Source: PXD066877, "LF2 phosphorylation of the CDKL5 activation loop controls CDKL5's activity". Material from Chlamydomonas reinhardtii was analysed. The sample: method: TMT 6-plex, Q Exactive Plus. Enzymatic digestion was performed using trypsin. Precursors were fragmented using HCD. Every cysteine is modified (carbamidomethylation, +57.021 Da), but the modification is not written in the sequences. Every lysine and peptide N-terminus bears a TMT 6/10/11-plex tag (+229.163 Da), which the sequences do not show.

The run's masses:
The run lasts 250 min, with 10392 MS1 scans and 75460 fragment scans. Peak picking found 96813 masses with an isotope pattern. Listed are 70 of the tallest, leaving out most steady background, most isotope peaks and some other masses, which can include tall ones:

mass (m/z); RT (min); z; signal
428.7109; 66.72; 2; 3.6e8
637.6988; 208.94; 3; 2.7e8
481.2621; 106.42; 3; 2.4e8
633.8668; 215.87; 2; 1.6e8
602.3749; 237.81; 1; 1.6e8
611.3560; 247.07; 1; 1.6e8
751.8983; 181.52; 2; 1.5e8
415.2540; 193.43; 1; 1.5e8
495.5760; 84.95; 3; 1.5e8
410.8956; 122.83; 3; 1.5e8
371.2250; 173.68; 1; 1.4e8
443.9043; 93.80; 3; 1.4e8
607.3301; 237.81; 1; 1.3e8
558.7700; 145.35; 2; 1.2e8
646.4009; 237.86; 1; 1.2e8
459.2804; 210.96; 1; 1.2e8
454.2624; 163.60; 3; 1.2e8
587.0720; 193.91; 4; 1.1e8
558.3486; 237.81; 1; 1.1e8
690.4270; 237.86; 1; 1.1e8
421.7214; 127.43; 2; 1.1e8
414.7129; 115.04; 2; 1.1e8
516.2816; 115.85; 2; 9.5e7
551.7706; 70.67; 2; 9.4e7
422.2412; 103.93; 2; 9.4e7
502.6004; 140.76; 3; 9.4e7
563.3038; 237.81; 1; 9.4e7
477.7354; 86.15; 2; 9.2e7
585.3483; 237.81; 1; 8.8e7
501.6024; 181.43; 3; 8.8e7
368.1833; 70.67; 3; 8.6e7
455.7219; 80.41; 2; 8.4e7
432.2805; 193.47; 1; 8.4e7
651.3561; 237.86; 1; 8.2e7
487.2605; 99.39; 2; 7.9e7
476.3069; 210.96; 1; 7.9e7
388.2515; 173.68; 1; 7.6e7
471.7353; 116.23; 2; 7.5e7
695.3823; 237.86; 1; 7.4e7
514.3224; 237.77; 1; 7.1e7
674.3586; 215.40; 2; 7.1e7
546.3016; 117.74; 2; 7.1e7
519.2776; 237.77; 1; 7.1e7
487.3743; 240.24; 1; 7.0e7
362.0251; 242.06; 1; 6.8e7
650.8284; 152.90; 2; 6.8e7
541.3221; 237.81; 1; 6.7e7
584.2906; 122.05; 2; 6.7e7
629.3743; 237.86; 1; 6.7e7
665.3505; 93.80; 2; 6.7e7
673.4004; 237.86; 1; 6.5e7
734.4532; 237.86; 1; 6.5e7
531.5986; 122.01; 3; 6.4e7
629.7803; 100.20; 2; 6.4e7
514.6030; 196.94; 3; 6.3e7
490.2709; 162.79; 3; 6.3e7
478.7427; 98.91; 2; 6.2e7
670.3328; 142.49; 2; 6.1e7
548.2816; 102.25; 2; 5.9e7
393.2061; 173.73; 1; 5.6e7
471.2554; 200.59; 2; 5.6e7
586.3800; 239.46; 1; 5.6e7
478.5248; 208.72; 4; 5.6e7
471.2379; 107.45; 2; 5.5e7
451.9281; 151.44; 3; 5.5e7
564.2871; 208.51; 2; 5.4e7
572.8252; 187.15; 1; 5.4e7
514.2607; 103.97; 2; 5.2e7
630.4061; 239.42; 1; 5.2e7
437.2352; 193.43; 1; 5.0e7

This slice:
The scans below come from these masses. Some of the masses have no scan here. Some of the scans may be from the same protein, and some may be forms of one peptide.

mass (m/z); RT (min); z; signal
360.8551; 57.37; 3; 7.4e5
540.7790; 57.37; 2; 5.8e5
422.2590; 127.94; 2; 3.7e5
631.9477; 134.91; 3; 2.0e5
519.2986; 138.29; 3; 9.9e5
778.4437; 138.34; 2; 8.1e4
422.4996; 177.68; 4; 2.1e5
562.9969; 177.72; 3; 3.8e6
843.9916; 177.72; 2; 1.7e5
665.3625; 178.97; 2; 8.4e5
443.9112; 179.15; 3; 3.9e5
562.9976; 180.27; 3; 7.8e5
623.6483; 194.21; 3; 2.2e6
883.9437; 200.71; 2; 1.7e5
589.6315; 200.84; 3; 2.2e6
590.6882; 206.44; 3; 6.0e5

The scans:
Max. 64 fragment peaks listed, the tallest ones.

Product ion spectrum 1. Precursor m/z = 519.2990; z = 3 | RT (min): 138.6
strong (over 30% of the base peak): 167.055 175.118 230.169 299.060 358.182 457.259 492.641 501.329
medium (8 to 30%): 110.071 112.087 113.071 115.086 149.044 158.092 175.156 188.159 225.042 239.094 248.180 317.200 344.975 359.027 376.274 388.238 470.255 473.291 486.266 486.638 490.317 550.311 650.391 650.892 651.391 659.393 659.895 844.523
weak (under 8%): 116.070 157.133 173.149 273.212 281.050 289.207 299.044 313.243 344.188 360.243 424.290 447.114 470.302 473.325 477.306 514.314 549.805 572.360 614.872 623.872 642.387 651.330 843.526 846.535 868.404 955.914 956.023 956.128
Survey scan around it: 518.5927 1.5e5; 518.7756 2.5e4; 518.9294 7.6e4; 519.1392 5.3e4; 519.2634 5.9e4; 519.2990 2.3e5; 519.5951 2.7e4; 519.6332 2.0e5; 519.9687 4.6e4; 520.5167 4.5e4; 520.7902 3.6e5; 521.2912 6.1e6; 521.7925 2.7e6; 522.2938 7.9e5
Best candidate: SAS[+79.9663]PGKGGK (prob. 0.99)
Ions assigned: 230.169 (whole tag) | 289.207 (a1) | 317.200 (b1) | 360.243 (a2) | 376.274 (y1) | 388.238 (b2) | 424.290 (y4 2+) | 457.259 (b3-H3PO4) | 473.291 (y3-NH3) | 486.638 (precursor-H3PO4 3+) | 490.317 (y3) | 501.329 (y6 2+)

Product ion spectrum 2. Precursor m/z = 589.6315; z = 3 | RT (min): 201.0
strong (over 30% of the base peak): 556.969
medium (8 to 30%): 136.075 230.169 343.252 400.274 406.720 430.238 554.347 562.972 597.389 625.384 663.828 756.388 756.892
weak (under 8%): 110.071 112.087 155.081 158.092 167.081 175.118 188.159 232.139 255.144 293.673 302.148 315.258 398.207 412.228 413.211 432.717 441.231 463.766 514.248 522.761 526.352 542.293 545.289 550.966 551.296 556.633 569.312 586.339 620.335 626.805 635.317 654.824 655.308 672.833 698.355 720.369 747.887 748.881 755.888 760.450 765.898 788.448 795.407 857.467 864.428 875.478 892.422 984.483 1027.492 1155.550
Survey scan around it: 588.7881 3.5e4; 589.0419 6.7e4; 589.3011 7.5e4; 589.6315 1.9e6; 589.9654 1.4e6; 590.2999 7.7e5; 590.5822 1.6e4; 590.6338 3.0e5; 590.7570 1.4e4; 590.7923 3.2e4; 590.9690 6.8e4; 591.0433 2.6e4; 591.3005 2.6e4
Best candidate: LGPGAYS[+79.9663]PERPTGR (prob. 0.99)
Ions assigned: 112.087 (imm. R-NH3) | 136.075 (imm. Y) | 155.081 (internal-GP) | 158.092 (y1-NH3) | 175.118 (y1) | 230.169 (whole tag) | 232.139 (y2) | 293.673 (y5 2+) | 315.258 (a1) | 343.252 (b1) | 398.207 (y7-NH3 2+) | 400.274 (b2) | 406.720 (y7 2+) | 412.228 (y4-H2O) | 413.211 (y4-NH3) | 430.238 (y4) | 441.231 (y8-H3PO4 2+) | 522.761 (y9-H3PO4 2+) | 526.352 (a4) | 554.347 (b4) | 556.969 (precursor-H3PO4 3+) | 569.312 (y5-NH3) | 586.339 (y5) | 597.389 (a5) | 620.335 (b10-H3PO4 2+) | 625.384 (b5) | 635.317 (y12-H3PO4 2+) | 663.828 (y13-H3PO4 2+) | 698.355 (y6-NH3) | 760.450 (a6) | 788.448 (b6) | 795.407 (y7-NH3) | 857.467 (b7-H3PO4)

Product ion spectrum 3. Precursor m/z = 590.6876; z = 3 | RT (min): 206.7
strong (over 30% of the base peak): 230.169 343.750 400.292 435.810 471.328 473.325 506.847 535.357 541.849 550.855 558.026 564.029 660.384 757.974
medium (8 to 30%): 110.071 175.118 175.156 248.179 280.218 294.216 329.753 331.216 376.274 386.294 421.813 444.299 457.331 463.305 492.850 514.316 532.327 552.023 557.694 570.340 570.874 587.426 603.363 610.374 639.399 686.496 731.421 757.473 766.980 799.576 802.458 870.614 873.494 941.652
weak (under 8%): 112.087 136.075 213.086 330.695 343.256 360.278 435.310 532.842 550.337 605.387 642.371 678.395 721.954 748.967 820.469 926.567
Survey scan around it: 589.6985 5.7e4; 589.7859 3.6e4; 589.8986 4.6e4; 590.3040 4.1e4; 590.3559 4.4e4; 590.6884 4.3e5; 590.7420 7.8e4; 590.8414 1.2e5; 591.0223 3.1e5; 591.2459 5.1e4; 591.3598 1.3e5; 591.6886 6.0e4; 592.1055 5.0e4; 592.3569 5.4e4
Best candidate: KVLAAAGAS[+79.9663]SK (prob. 0.98)
Ions assigned: 230.169 (whole tag) | 294.216 (b1 2+) | 330.695 (y5-H3PO4 2+) | 343.750 (b2 2+) | 376.274 (y1) | 400.292 (b3 2+) | 435.810 (b4 2+) | 463.305 (y2) | 471.328 (b5 2+) | 506.847 (b6 2+) | 532.327 (y3-H3PO4) | 535.357 (b7 2+) | 558.026 (precursor-H3PO4 3+) | 570.874 (b8 2+) | 587.426 (b1) | 603.363 (y4-H3PO4) | 605.387 (b9-H3PO4 2+) | 660.384 (y5-H3PO4) | 686.496 (b2) | 731.421 (y6-H3PO4) | 799.576 (b3) | 802.458 (y7-H3PO4) | 870.614 (b4) | 873.494 (y8-H3PO4) | 941.652 (b5)

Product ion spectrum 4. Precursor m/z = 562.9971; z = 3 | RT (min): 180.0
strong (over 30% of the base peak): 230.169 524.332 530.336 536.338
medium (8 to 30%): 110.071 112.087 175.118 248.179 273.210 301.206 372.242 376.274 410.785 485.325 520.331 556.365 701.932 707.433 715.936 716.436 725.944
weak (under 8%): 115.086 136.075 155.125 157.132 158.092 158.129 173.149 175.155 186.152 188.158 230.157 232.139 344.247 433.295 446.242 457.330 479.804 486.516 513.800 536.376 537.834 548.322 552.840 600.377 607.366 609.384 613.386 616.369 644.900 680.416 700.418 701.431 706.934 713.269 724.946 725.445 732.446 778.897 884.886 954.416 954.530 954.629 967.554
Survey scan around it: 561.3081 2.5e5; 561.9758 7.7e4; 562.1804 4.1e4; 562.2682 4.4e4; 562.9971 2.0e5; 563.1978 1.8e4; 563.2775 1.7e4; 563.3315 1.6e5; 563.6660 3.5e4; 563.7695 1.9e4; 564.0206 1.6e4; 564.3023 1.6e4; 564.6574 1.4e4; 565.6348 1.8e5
Best candidate: AALAGSS[+79.9663]SKK (prob. 0.90); alternatively AALAGS[+79.9663]SSKK (prob. 0.05)
Ions assigned (best match): 230.169 (whole tag) | 273.210 (a1) | 301.206 (b1) | 344.247 (a2) | 372.242 (b2) | 376.274 (y1) | 410.785 (y3 2+) | 457.330 (a3) | 485.325 (b3) | 530.336 (precursor-H3PO4 3+) | 552.840 (y7-H3PO4 2+) | 556.365 (b4) | 607.366 (b9-H3PO4 2+) | 609.384 (y8-H3PO4 2+) | 613.386 (b5) | 644.900 (y9-H3PO4 2+) | 700.418 (b6)

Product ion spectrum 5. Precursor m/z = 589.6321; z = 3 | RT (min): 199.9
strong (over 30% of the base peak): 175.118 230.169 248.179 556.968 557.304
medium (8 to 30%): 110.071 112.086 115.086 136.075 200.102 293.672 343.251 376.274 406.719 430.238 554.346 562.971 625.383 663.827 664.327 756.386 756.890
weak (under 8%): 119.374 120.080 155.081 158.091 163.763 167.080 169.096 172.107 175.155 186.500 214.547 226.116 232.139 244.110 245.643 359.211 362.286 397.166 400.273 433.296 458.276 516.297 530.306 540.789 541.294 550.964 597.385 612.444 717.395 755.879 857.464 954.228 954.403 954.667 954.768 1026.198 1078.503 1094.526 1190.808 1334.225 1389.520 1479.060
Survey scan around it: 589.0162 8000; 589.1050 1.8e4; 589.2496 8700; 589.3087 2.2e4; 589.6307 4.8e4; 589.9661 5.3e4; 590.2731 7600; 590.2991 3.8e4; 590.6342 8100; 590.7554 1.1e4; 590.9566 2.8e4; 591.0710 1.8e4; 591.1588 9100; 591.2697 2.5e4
Same precursor as scan 2. Recurring here: that scan's b2, b4, b5, y1, y2, y4, y5 2+ and y7 2+.
Best candidate: LGPGAYS[+79.9663]PERPTGR (prob. 0.99)
Ions assigned: 112.086 (imm. R-NH3) | 136.075 (imm. Y) | 158.091 (y1-NH3) | 175.118 (y1) | 226.116 (internal-PGA) | 230.169 (whole tag) | 232.139 (y2) | 293.672 (y5 2+) | 343.251 (b1) | 400.273 (b2) | 406.719 (y7 2+) | 430.238 (y4) | 554.346 (b4) | 556.968 (precursor-H3PO4 3+) | 557.304 (precursor-H3PO4 3+ 13C) | 597.385 (a5) | 625.383 (b5) | 663.827 (y13-H3PO4 2+) | 664.327 (y13-H3PO4 2+ 13C) | 857.464 (b7-H3PO4)

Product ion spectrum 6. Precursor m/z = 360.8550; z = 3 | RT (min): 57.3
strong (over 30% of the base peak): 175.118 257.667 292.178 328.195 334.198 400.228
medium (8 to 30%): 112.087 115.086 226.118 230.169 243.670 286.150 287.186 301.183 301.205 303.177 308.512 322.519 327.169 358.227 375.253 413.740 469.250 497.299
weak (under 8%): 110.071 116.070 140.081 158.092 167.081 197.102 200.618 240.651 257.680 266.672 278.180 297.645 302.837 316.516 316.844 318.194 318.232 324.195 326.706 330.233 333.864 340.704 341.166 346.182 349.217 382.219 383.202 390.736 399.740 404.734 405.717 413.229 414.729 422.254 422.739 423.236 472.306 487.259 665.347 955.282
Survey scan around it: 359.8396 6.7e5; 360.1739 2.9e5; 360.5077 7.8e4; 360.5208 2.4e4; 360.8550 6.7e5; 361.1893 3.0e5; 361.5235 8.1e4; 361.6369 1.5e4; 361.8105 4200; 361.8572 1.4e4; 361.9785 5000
Best candidate: AGRS[+79.9663]PQR (prob. 0.90)
Ions assigned: 112.087 (imm. R-NH3) | 158.092 (y1-NH3) | 175.118 (y1) | 200.618 (y3 2+) | 226.118 (internal-PQ) | 230.169 (whole tag) | 257.667 (b3 2+) | 286.150 (y2-NH3) | 292.178 (b4-H3PO4 2+) | 301.205 (b1) | 303.177 (y2) | 328.195 (precursor-H3PO4 3+) | 330.233 (a2) | 340.704 (b5-H3PO4 2+) | 341.166 (b4 2+) | 358.227 (b2) | 382.219 (y3-H2O) | 383.202 (y3-NH3) | 400.228 (y3) | 404.734 (b6-H3PO4 2+) | 469.250 (y4-H3PO4) | 497.299 (b3-NH3)

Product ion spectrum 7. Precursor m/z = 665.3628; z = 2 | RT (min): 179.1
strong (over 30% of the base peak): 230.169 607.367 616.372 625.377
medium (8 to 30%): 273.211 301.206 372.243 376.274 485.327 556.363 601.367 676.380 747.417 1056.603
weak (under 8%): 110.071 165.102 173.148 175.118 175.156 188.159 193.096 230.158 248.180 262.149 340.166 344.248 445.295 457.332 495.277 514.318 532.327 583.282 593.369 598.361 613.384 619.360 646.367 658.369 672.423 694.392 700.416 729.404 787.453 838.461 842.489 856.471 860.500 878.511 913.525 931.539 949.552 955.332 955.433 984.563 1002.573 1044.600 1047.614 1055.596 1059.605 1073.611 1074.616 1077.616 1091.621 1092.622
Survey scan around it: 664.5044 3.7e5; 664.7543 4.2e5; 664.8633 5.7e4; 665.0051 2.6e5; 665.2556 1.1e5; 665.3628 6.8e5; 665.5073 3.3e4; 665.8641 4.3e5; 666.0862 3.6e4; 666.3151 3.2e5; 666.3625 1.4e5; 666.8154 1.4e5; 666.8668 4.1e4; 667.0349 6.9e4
Against scan 4, the neutral mass is about 357.26 Da lighter. Recurring here: that scan's b1, b2, b3, b4, b5, b6 and y1.
Best candidate: AALAGSSS[+79.9663]K (prob. 0.95)
Ions assigned: 230.169 (whole tag) | 273.211 (a1) | 301.206 (b1) | 344.248 (a2) | 372.243 (b2) | 376.274 (y1) | 445.295 (y2-H3PO4) | 457.332 (a3) | 485.327 (b3) | 532.327 (y3-H3PO4) | 556.363 (b4) | 613.384 (b5) | 616.372 (precursor-H3PO4 2+) | 619.360 (y4-H3PO4) | 672.423 (a6) | 676.380 (y5-H3PO4) | 700.416 (b6) | 747.417 (y6-H3PO4) | 787.453 (b7) | 856.471 (b8-H3PO4) | 860.500 (y7-H3PO4) | 931.539 (y8-H3PO4)

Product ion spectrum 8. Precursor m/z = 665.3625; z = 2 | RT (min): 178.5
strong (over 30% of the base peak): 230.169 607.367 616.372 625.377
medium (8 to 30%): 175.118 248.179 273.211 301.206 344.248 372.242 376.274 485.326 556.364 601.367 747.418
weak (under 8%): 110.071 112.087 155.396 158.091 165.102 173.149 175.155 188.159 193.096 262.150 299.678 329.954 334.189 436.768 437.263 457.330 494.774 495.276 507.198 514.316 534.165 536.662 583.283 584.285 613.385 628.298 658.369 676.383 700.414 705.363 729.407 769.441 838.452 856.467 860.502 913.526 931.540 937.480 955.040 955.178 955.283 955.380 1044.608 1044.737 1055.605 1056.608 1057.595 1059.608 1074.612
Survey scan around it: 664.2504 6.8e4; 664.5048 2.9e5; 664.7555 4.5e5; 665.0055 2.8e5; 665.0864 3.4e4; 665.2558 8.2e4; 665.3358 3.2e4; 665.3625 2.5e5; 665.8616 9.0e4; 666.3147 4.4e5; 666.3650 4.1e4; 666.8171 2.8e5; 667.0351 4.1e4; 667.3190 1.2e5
The same precursor as scan 7. A modification may sit on another residue here, which would move the fragments between the two sites. Shared peaks include scan 7's b1, b2, b3, b4, b5, b6 and y1.
Best candidate: AALAGSS[+79.9663]SK (prob. 0.60); alternatively AALAGSSS[+79.9663]K (prob. 0.35)
Ions assigned (best match): 230.169 (whole tag) | 273.211 (a1) | 301.206 (b1) | 344.248 (a2) | 372.242 (b2) | 376.274 (y1) | 457.330 (a3) | 485.326 (b3) | 556.364 (b4) | 613.385 (b5) | 616.372 (precursor-H3PO4 2+) | 676.383 (y5-H3PO4) | 700.414 (b6) | 747.418 (y6-H3PO4) | 769.441 (b7-H3PO4) | 856.467 (b8-H3PO4) | 860.502 (y7-H3PO4) | 931.540 (y8-H3PO4)

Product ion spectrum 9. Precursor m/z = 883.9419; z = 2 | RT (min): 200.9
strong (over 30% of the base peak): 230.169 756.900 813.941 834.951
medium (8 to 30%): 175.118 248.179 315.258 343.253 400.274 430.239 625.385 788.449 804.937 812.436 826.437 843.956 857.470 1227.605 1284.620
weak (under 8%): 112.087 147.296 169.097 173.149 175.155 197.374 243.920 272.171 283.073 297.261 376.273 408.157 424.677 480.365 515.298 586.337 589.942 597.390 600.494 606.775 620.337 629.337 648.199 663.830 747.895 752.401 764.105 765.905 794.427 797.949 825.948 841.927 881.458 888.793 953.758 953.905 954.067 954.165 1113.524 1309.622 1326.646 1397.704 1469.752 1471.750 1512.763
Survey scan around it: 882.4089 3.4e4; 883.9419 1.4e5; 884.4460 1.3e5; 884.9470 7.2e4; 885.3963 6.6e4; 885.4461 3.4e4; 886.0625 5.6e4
The same neutral mass as scan 2, in a different charge state and at about the same time. Recurring here: scan 2's b1, b2, b5, b6, y1, y4 and y5.
Best candidate: LGPGAYS[+79.9663]PERPTGR (prob. 0.99)
Ions assigned: 112.087 (imm. R-NH3) | 175.118 (y1) | 230.169 (whole tag) | 315.258 (a1) | 343.253 (b1) | 400.274 (b2) | 430.239 (y4) | 586.337 (y5) | 597.390 (a5) | 620.337 (b10-H3PO4 2+) | 625.385 (b5) | 663.830 (y13-H3PO4 2+) | 747.895 (b13-H3PO4 2+) | 788.449 (b6) | 794.427 (y7-H2O) | 812.436 (y7) | 834.951 (precursor-H3PO4 2+) | 857.470 (b7-H3PO4) | 881.458 (y8-H3PO4) | 1326.646 (y13-H3PO4)

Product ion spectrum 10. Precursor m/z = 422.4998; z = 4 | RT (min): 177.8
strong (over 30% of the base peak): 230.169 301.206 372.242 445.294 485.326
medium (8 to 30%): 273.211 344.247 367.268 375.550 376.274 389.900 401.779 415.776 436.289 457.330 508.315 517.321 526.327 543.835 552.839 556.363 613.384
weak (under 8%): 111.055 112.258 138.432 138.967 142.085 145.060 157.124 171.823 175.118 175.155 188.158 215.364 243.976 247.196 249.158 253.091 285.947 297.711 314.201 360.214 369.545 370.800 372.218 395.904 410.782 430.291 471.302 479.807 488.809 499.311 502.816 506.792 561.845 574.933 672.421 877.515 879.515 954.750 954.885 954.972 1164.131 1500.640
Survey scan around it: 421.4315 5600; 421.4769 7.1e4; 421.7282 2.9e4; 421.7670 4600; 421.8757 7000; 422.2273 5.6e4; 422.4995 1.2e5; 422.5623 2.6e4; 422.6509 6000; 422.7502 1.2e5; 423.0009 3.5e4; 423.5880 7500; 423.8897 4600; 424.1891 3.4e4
The same neutral mass as scan 4, at another charge, but 2 min earlier. A modification may sit on another residue here, which would move the fragments between the two sites. Shared peaks include that scan's b1, b2, b3, b4, b5 and y1.
Best candidate: AALAGSSS[+79.9663]KK (prob. 0.65); alternatively AALAGSS[+79.9663]SKK (prob. 0.30)
Ions assigned (best match): 145.060 (internal-GS) | 230.169 (whole tag) | 273.211 (a1) | 301.206 (b1) | 344.247 (a2) | 367.268 (y2 2+) | 372.242 (b2) | 376.274 (y1) | 401.779 (y3-H3PO4 2+) | 445.294 (y4-H3PO4 2+) | 457.330 (a3) | 485.326 (b3) | 488.809 (y5-H3PO4 2+) | 517.321 (y6-H3PO4 2+) | 552.839 (y7-H3PO4 2+) | 556.363 (b4) | 613.384 (b5)

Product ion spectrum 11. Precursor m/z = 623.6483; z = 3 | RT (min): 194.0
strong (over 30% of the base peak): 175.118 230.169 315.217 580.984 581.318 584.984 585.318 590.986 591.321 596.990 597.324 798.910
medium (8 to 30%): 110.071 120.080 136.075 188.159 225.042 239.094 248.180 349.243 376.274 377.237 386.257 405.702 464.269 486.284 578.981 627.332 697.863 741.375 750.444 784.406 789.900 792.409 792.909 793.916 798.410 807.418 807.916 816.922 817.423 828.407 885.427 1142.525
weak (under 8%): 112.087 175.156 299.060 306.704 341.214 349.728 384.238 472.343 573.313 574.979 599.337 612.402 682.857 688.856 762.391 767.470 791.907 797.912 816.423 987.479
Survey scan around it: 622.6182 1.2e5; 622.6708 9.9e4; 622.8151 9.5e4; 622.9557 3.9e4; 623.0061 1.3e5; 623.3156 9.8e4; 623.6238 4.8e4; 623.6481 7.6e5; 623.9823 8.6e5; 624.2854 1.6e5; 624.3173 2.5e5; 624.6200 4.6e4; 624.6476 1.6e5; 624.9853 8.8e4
Best candidate: FSYNSGTSS[+79.9663]PKR (prob. 0.90); alternatively FSYNSGTS[+79.9663]SPKR (prob. 0.05)
Ions assigned (best match): 112.087 (imm. R-NH3) | 120.080 (imm. F) | 136.075 (imm. Y) | 175.118 (y1) | 230.169 (whole tag) | 306.704 (y3-NH3 2+) | 315.217 (y3 2+) | 349.243 (a1) | 349.728 (y4-H3PO4 2+) | 377.237 (b1) | 464.269 (b2) | 590.986 (precursor-H3PO4 3+) | 591.321 (precursor-H3PO4 3+ 13C) | 599.337 (a3) | 612.402 (y3-NH3) | 627.332 (b3) | 697.863 (y11-H3PO4 2+) | 741.375 (b4) | 828.407 (b5) | 885.427 (b6) | 1142.525 (b9-H3PO4)

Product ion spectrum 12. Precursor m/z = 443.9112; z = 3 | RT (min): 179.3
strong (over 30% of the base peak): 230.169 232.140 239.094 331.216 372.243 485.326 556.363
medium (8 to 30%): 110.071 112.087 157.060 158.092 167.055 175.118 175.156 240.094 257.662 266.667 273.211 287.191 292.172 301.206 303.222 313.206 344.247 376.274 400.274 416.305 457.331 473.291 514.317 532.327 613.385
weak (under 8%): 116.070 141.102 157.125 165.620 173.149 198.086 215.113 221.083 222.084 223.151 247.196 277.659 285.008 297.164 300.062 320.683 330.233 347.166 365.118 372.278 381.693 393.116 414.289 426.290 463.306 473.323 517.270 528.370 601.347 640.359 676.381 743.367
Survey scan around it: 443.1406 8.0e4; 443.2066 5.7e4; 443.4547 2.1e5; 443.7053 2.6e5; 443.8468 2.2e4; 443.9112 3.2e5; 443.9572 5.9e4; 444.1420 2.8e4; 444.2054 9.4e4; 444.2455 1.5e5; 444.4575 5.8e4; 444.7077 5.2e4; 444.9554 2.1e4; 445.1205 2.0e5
The same neutral mass as scan 7, at another charge and at about the same time. A modification may sit on another residue here, which would move the fragments between the two sites. Recurring here: that scan's b1, b2, b3, b4, b5 and y1.
Best candidate: AALAGSS[+79.9663]SK (prob. 0.65); alternatively AALAGSSS[+79.9663]K (prob. 0.30)
Ions assigned (best match): 223.151 (y2-H2O 2+) | 230.169 (whole tag) | 266.667 (y3-H3PO4 2+) | 273.211 (a1) | 301.206 (b1) | 344.247 (a2) | 372.243 (b2) | 376.274 (y1) | 457.331 (a3) | 463.306 (y2) | 485.326 (b3) | 528.370 (a4) | 532.327 (y3-H3PO4) | 556.363 (b4) | 613.385 (b5) | 676.381 (y5-H3PO4)

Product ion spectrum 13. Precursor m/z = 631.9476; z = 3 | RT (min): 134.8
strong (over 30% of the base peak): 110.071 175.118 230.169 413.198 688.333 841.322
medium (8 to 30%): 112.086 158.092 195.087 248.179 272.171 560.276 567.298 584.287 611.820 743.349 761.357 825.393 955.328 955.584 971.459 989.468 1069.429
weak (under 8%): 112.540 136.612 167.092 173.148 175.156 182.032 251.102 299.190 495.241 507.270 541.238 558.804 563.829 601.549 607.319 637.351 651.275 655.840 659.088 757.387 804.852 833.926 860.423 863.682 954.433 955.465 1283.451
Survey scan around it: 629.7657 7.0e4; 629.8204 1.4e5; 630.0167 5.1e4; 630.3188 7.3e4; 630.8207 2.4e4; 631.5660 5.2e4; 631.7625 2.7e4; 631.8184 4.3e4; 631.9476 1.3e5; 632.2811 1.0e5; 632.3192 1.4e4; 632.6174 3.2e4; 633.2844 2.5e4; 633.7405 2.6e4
Best candidate: S[+79.9663]GAGSGDVEHGAGAAADR (prob. 0.70); alternatively SGAGS[+79.9663]GDVEHGAGAAADR (prob. 0.20)
Ions assigned (best match): 110.071 (imm. H) | 112.086 (imm. R-NH3) | 158.092 (y1-NH3) | 167.092 (internal-HG-CO) | 175.118 (y1) | 195.087 (internal-HG) | 230.169 (whole tag) | 413.198 (y9 2+) | 560.276 (y6) | 688.333 (y8) | 743.349 (b7-H3PO4) | 825.393 (y9) | 841.322 (b7) | 954.433 (y10) | 971.459 (b9-H3PO4) | 1069.429 (b9)

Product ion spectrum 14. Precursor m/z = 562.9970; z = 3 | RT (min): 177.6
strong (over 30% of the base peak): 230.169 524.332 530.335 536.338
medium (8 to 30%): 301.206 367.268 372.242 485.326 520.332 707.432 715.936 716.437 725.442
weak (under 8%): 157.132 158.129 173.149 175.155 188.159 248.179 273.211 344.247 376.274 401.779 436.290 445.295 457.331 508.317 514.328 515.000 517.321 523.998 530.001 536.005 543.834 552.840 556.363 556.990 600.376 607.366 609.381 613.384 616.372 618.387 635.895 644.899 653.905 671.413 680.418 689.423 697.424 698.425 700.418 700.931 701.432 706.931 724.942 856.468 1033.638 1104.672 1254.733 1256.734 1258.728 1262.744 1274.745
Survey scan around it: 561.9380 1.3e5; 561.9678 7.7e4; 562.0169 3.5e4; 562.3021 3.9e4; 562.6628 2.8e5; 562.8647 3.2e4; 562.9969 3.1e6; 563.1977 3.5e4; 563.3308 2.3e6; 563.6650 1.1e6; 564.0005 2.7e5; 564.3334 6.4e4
The same precursor as scan 4, but 2 min earlier. A modification may sit on another residue here, which would move the fragments between the two sites. Recurring here: scan 4's b1, b2, b3, b4, b5, b6 and y1.
Best candidate: AALAGSSS[+79.9663]KK (prob. 0.95); alternatively AALAGSS[+79.9663]SKK (prob. 0.05)
Ions assigned (best match): 230.169 (whole tag) | 273.211 (a1) | 301.206 (b1) | 344.247 (a2) | 367.268 (y2 2+) | 372.242 (b2) | 376.274 (y1) | 401.779 (y3-H3PO4 2+) | 445.295 (y4-H3PO4 2+) | 457.331 (a3) | 485.326 (b3) | 517.321 (y6-H3PO4 2+) | 530.335 (precursor-H3PO4 3+) | 552.840 (y7-H3PO4 2+) | 556.363 (b4) | 556.990 (precursor-H2O 3+) | 607.366 (b9-H3PO4 2+) | 609.381 (y8-H3PO4 2+) | 613.384 (b5) | 644.899 (y9-H3PO4 2+) | 700.418 (b6) | 856.468 (b8-H3PO4) | 1033.638 (y6-H3PO4) | 1104.672 (y7-H3PO4)

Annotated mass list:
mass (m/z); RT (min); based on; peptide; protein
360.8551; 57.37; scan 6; AGRS[+79.9663]PQR; Uncharacterized protein (A0A2K3DFZ1)
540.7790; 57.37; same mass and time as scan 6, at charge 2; AGRS[+79.9663]PQR; Uncharacterized protein (A0A2K3DFZ1)
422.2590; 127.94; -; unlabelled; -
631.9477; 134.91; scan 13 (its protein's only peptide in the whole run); S[+79.9663]GAGSGDVEHGAGAAADR (site uncertain); Uncharacterized protein (A0A2K3E1K4) (rests on one peptide)
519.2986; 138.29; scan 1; SAS[+79.9663]PGKGGK; Uncharacterized protein (A0A2K3CV68)
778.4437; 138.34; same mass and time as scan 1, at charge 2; SAS[+79.9663]PGKGGK; Uncharacterized protein (A0A2K3CV68)
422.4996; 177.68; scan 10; AALAGSSS[+79.9663]KK (site uncertain); Uncharacterized protein (A0A2K3CV68)
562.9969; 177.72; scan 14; AALAGSSS[+79.9663]KK (site uncertain); Uncharacterized protein (A0A2K3CV68)
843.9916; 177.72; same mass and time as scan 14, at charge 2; AALAGSSS[+79.9663]KK (site uncertain); Uncharacterized protein (A0A2K3CV68)
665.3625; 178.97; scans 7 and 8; AALAGSSS[+79.9663]K; Uncharacterized protein (A0A2K3CV68)
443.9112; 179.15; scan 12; AALAGSS[+79.9663]SK (site uncertain); Uncharacterized protein (A0A2K3CV68)
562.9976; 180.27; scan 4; AALAGSS[+79.9663]SKK (site uncertain); Uncharacterized protein (A0A2K3CV68)
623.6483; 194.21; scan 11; FSYNSGTSS[+79.9663]PKR (site uncertain); Uncharacterized protein (A0A2K3DFZ1)
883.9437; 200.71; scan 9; LGPGAYS[+79.9663]PERPTGR; Uncharacterized protein (A0A2K3DFZ1)
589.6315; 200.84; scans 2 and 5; LGPGAYS[+79.9663]PERPTGR; Uncharacterized protein (A0A2K3DFZ1)
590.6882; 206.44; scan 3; KVLAAAGAS[+79.9663]SK; Uncharacterized protein (A0A2K3CV68)

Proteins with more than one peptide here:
- Scans 1, 3, 4, 7, 8, 10, 12 and 14: 4 peptides of Uncharacterized protein (CHLRE_16g679700v5, A0A2K3CV68). These scans cover residues 68-96 of its 695 residues.
- Scans 2, 5, 6, 9 and 11: 3 peptides of Uncharacterized protein (CHLRE_09g415650v5, A0A2K3DFZ1). These scans cover residues 16-22, 415-426 and 507-520 of its 613 residues.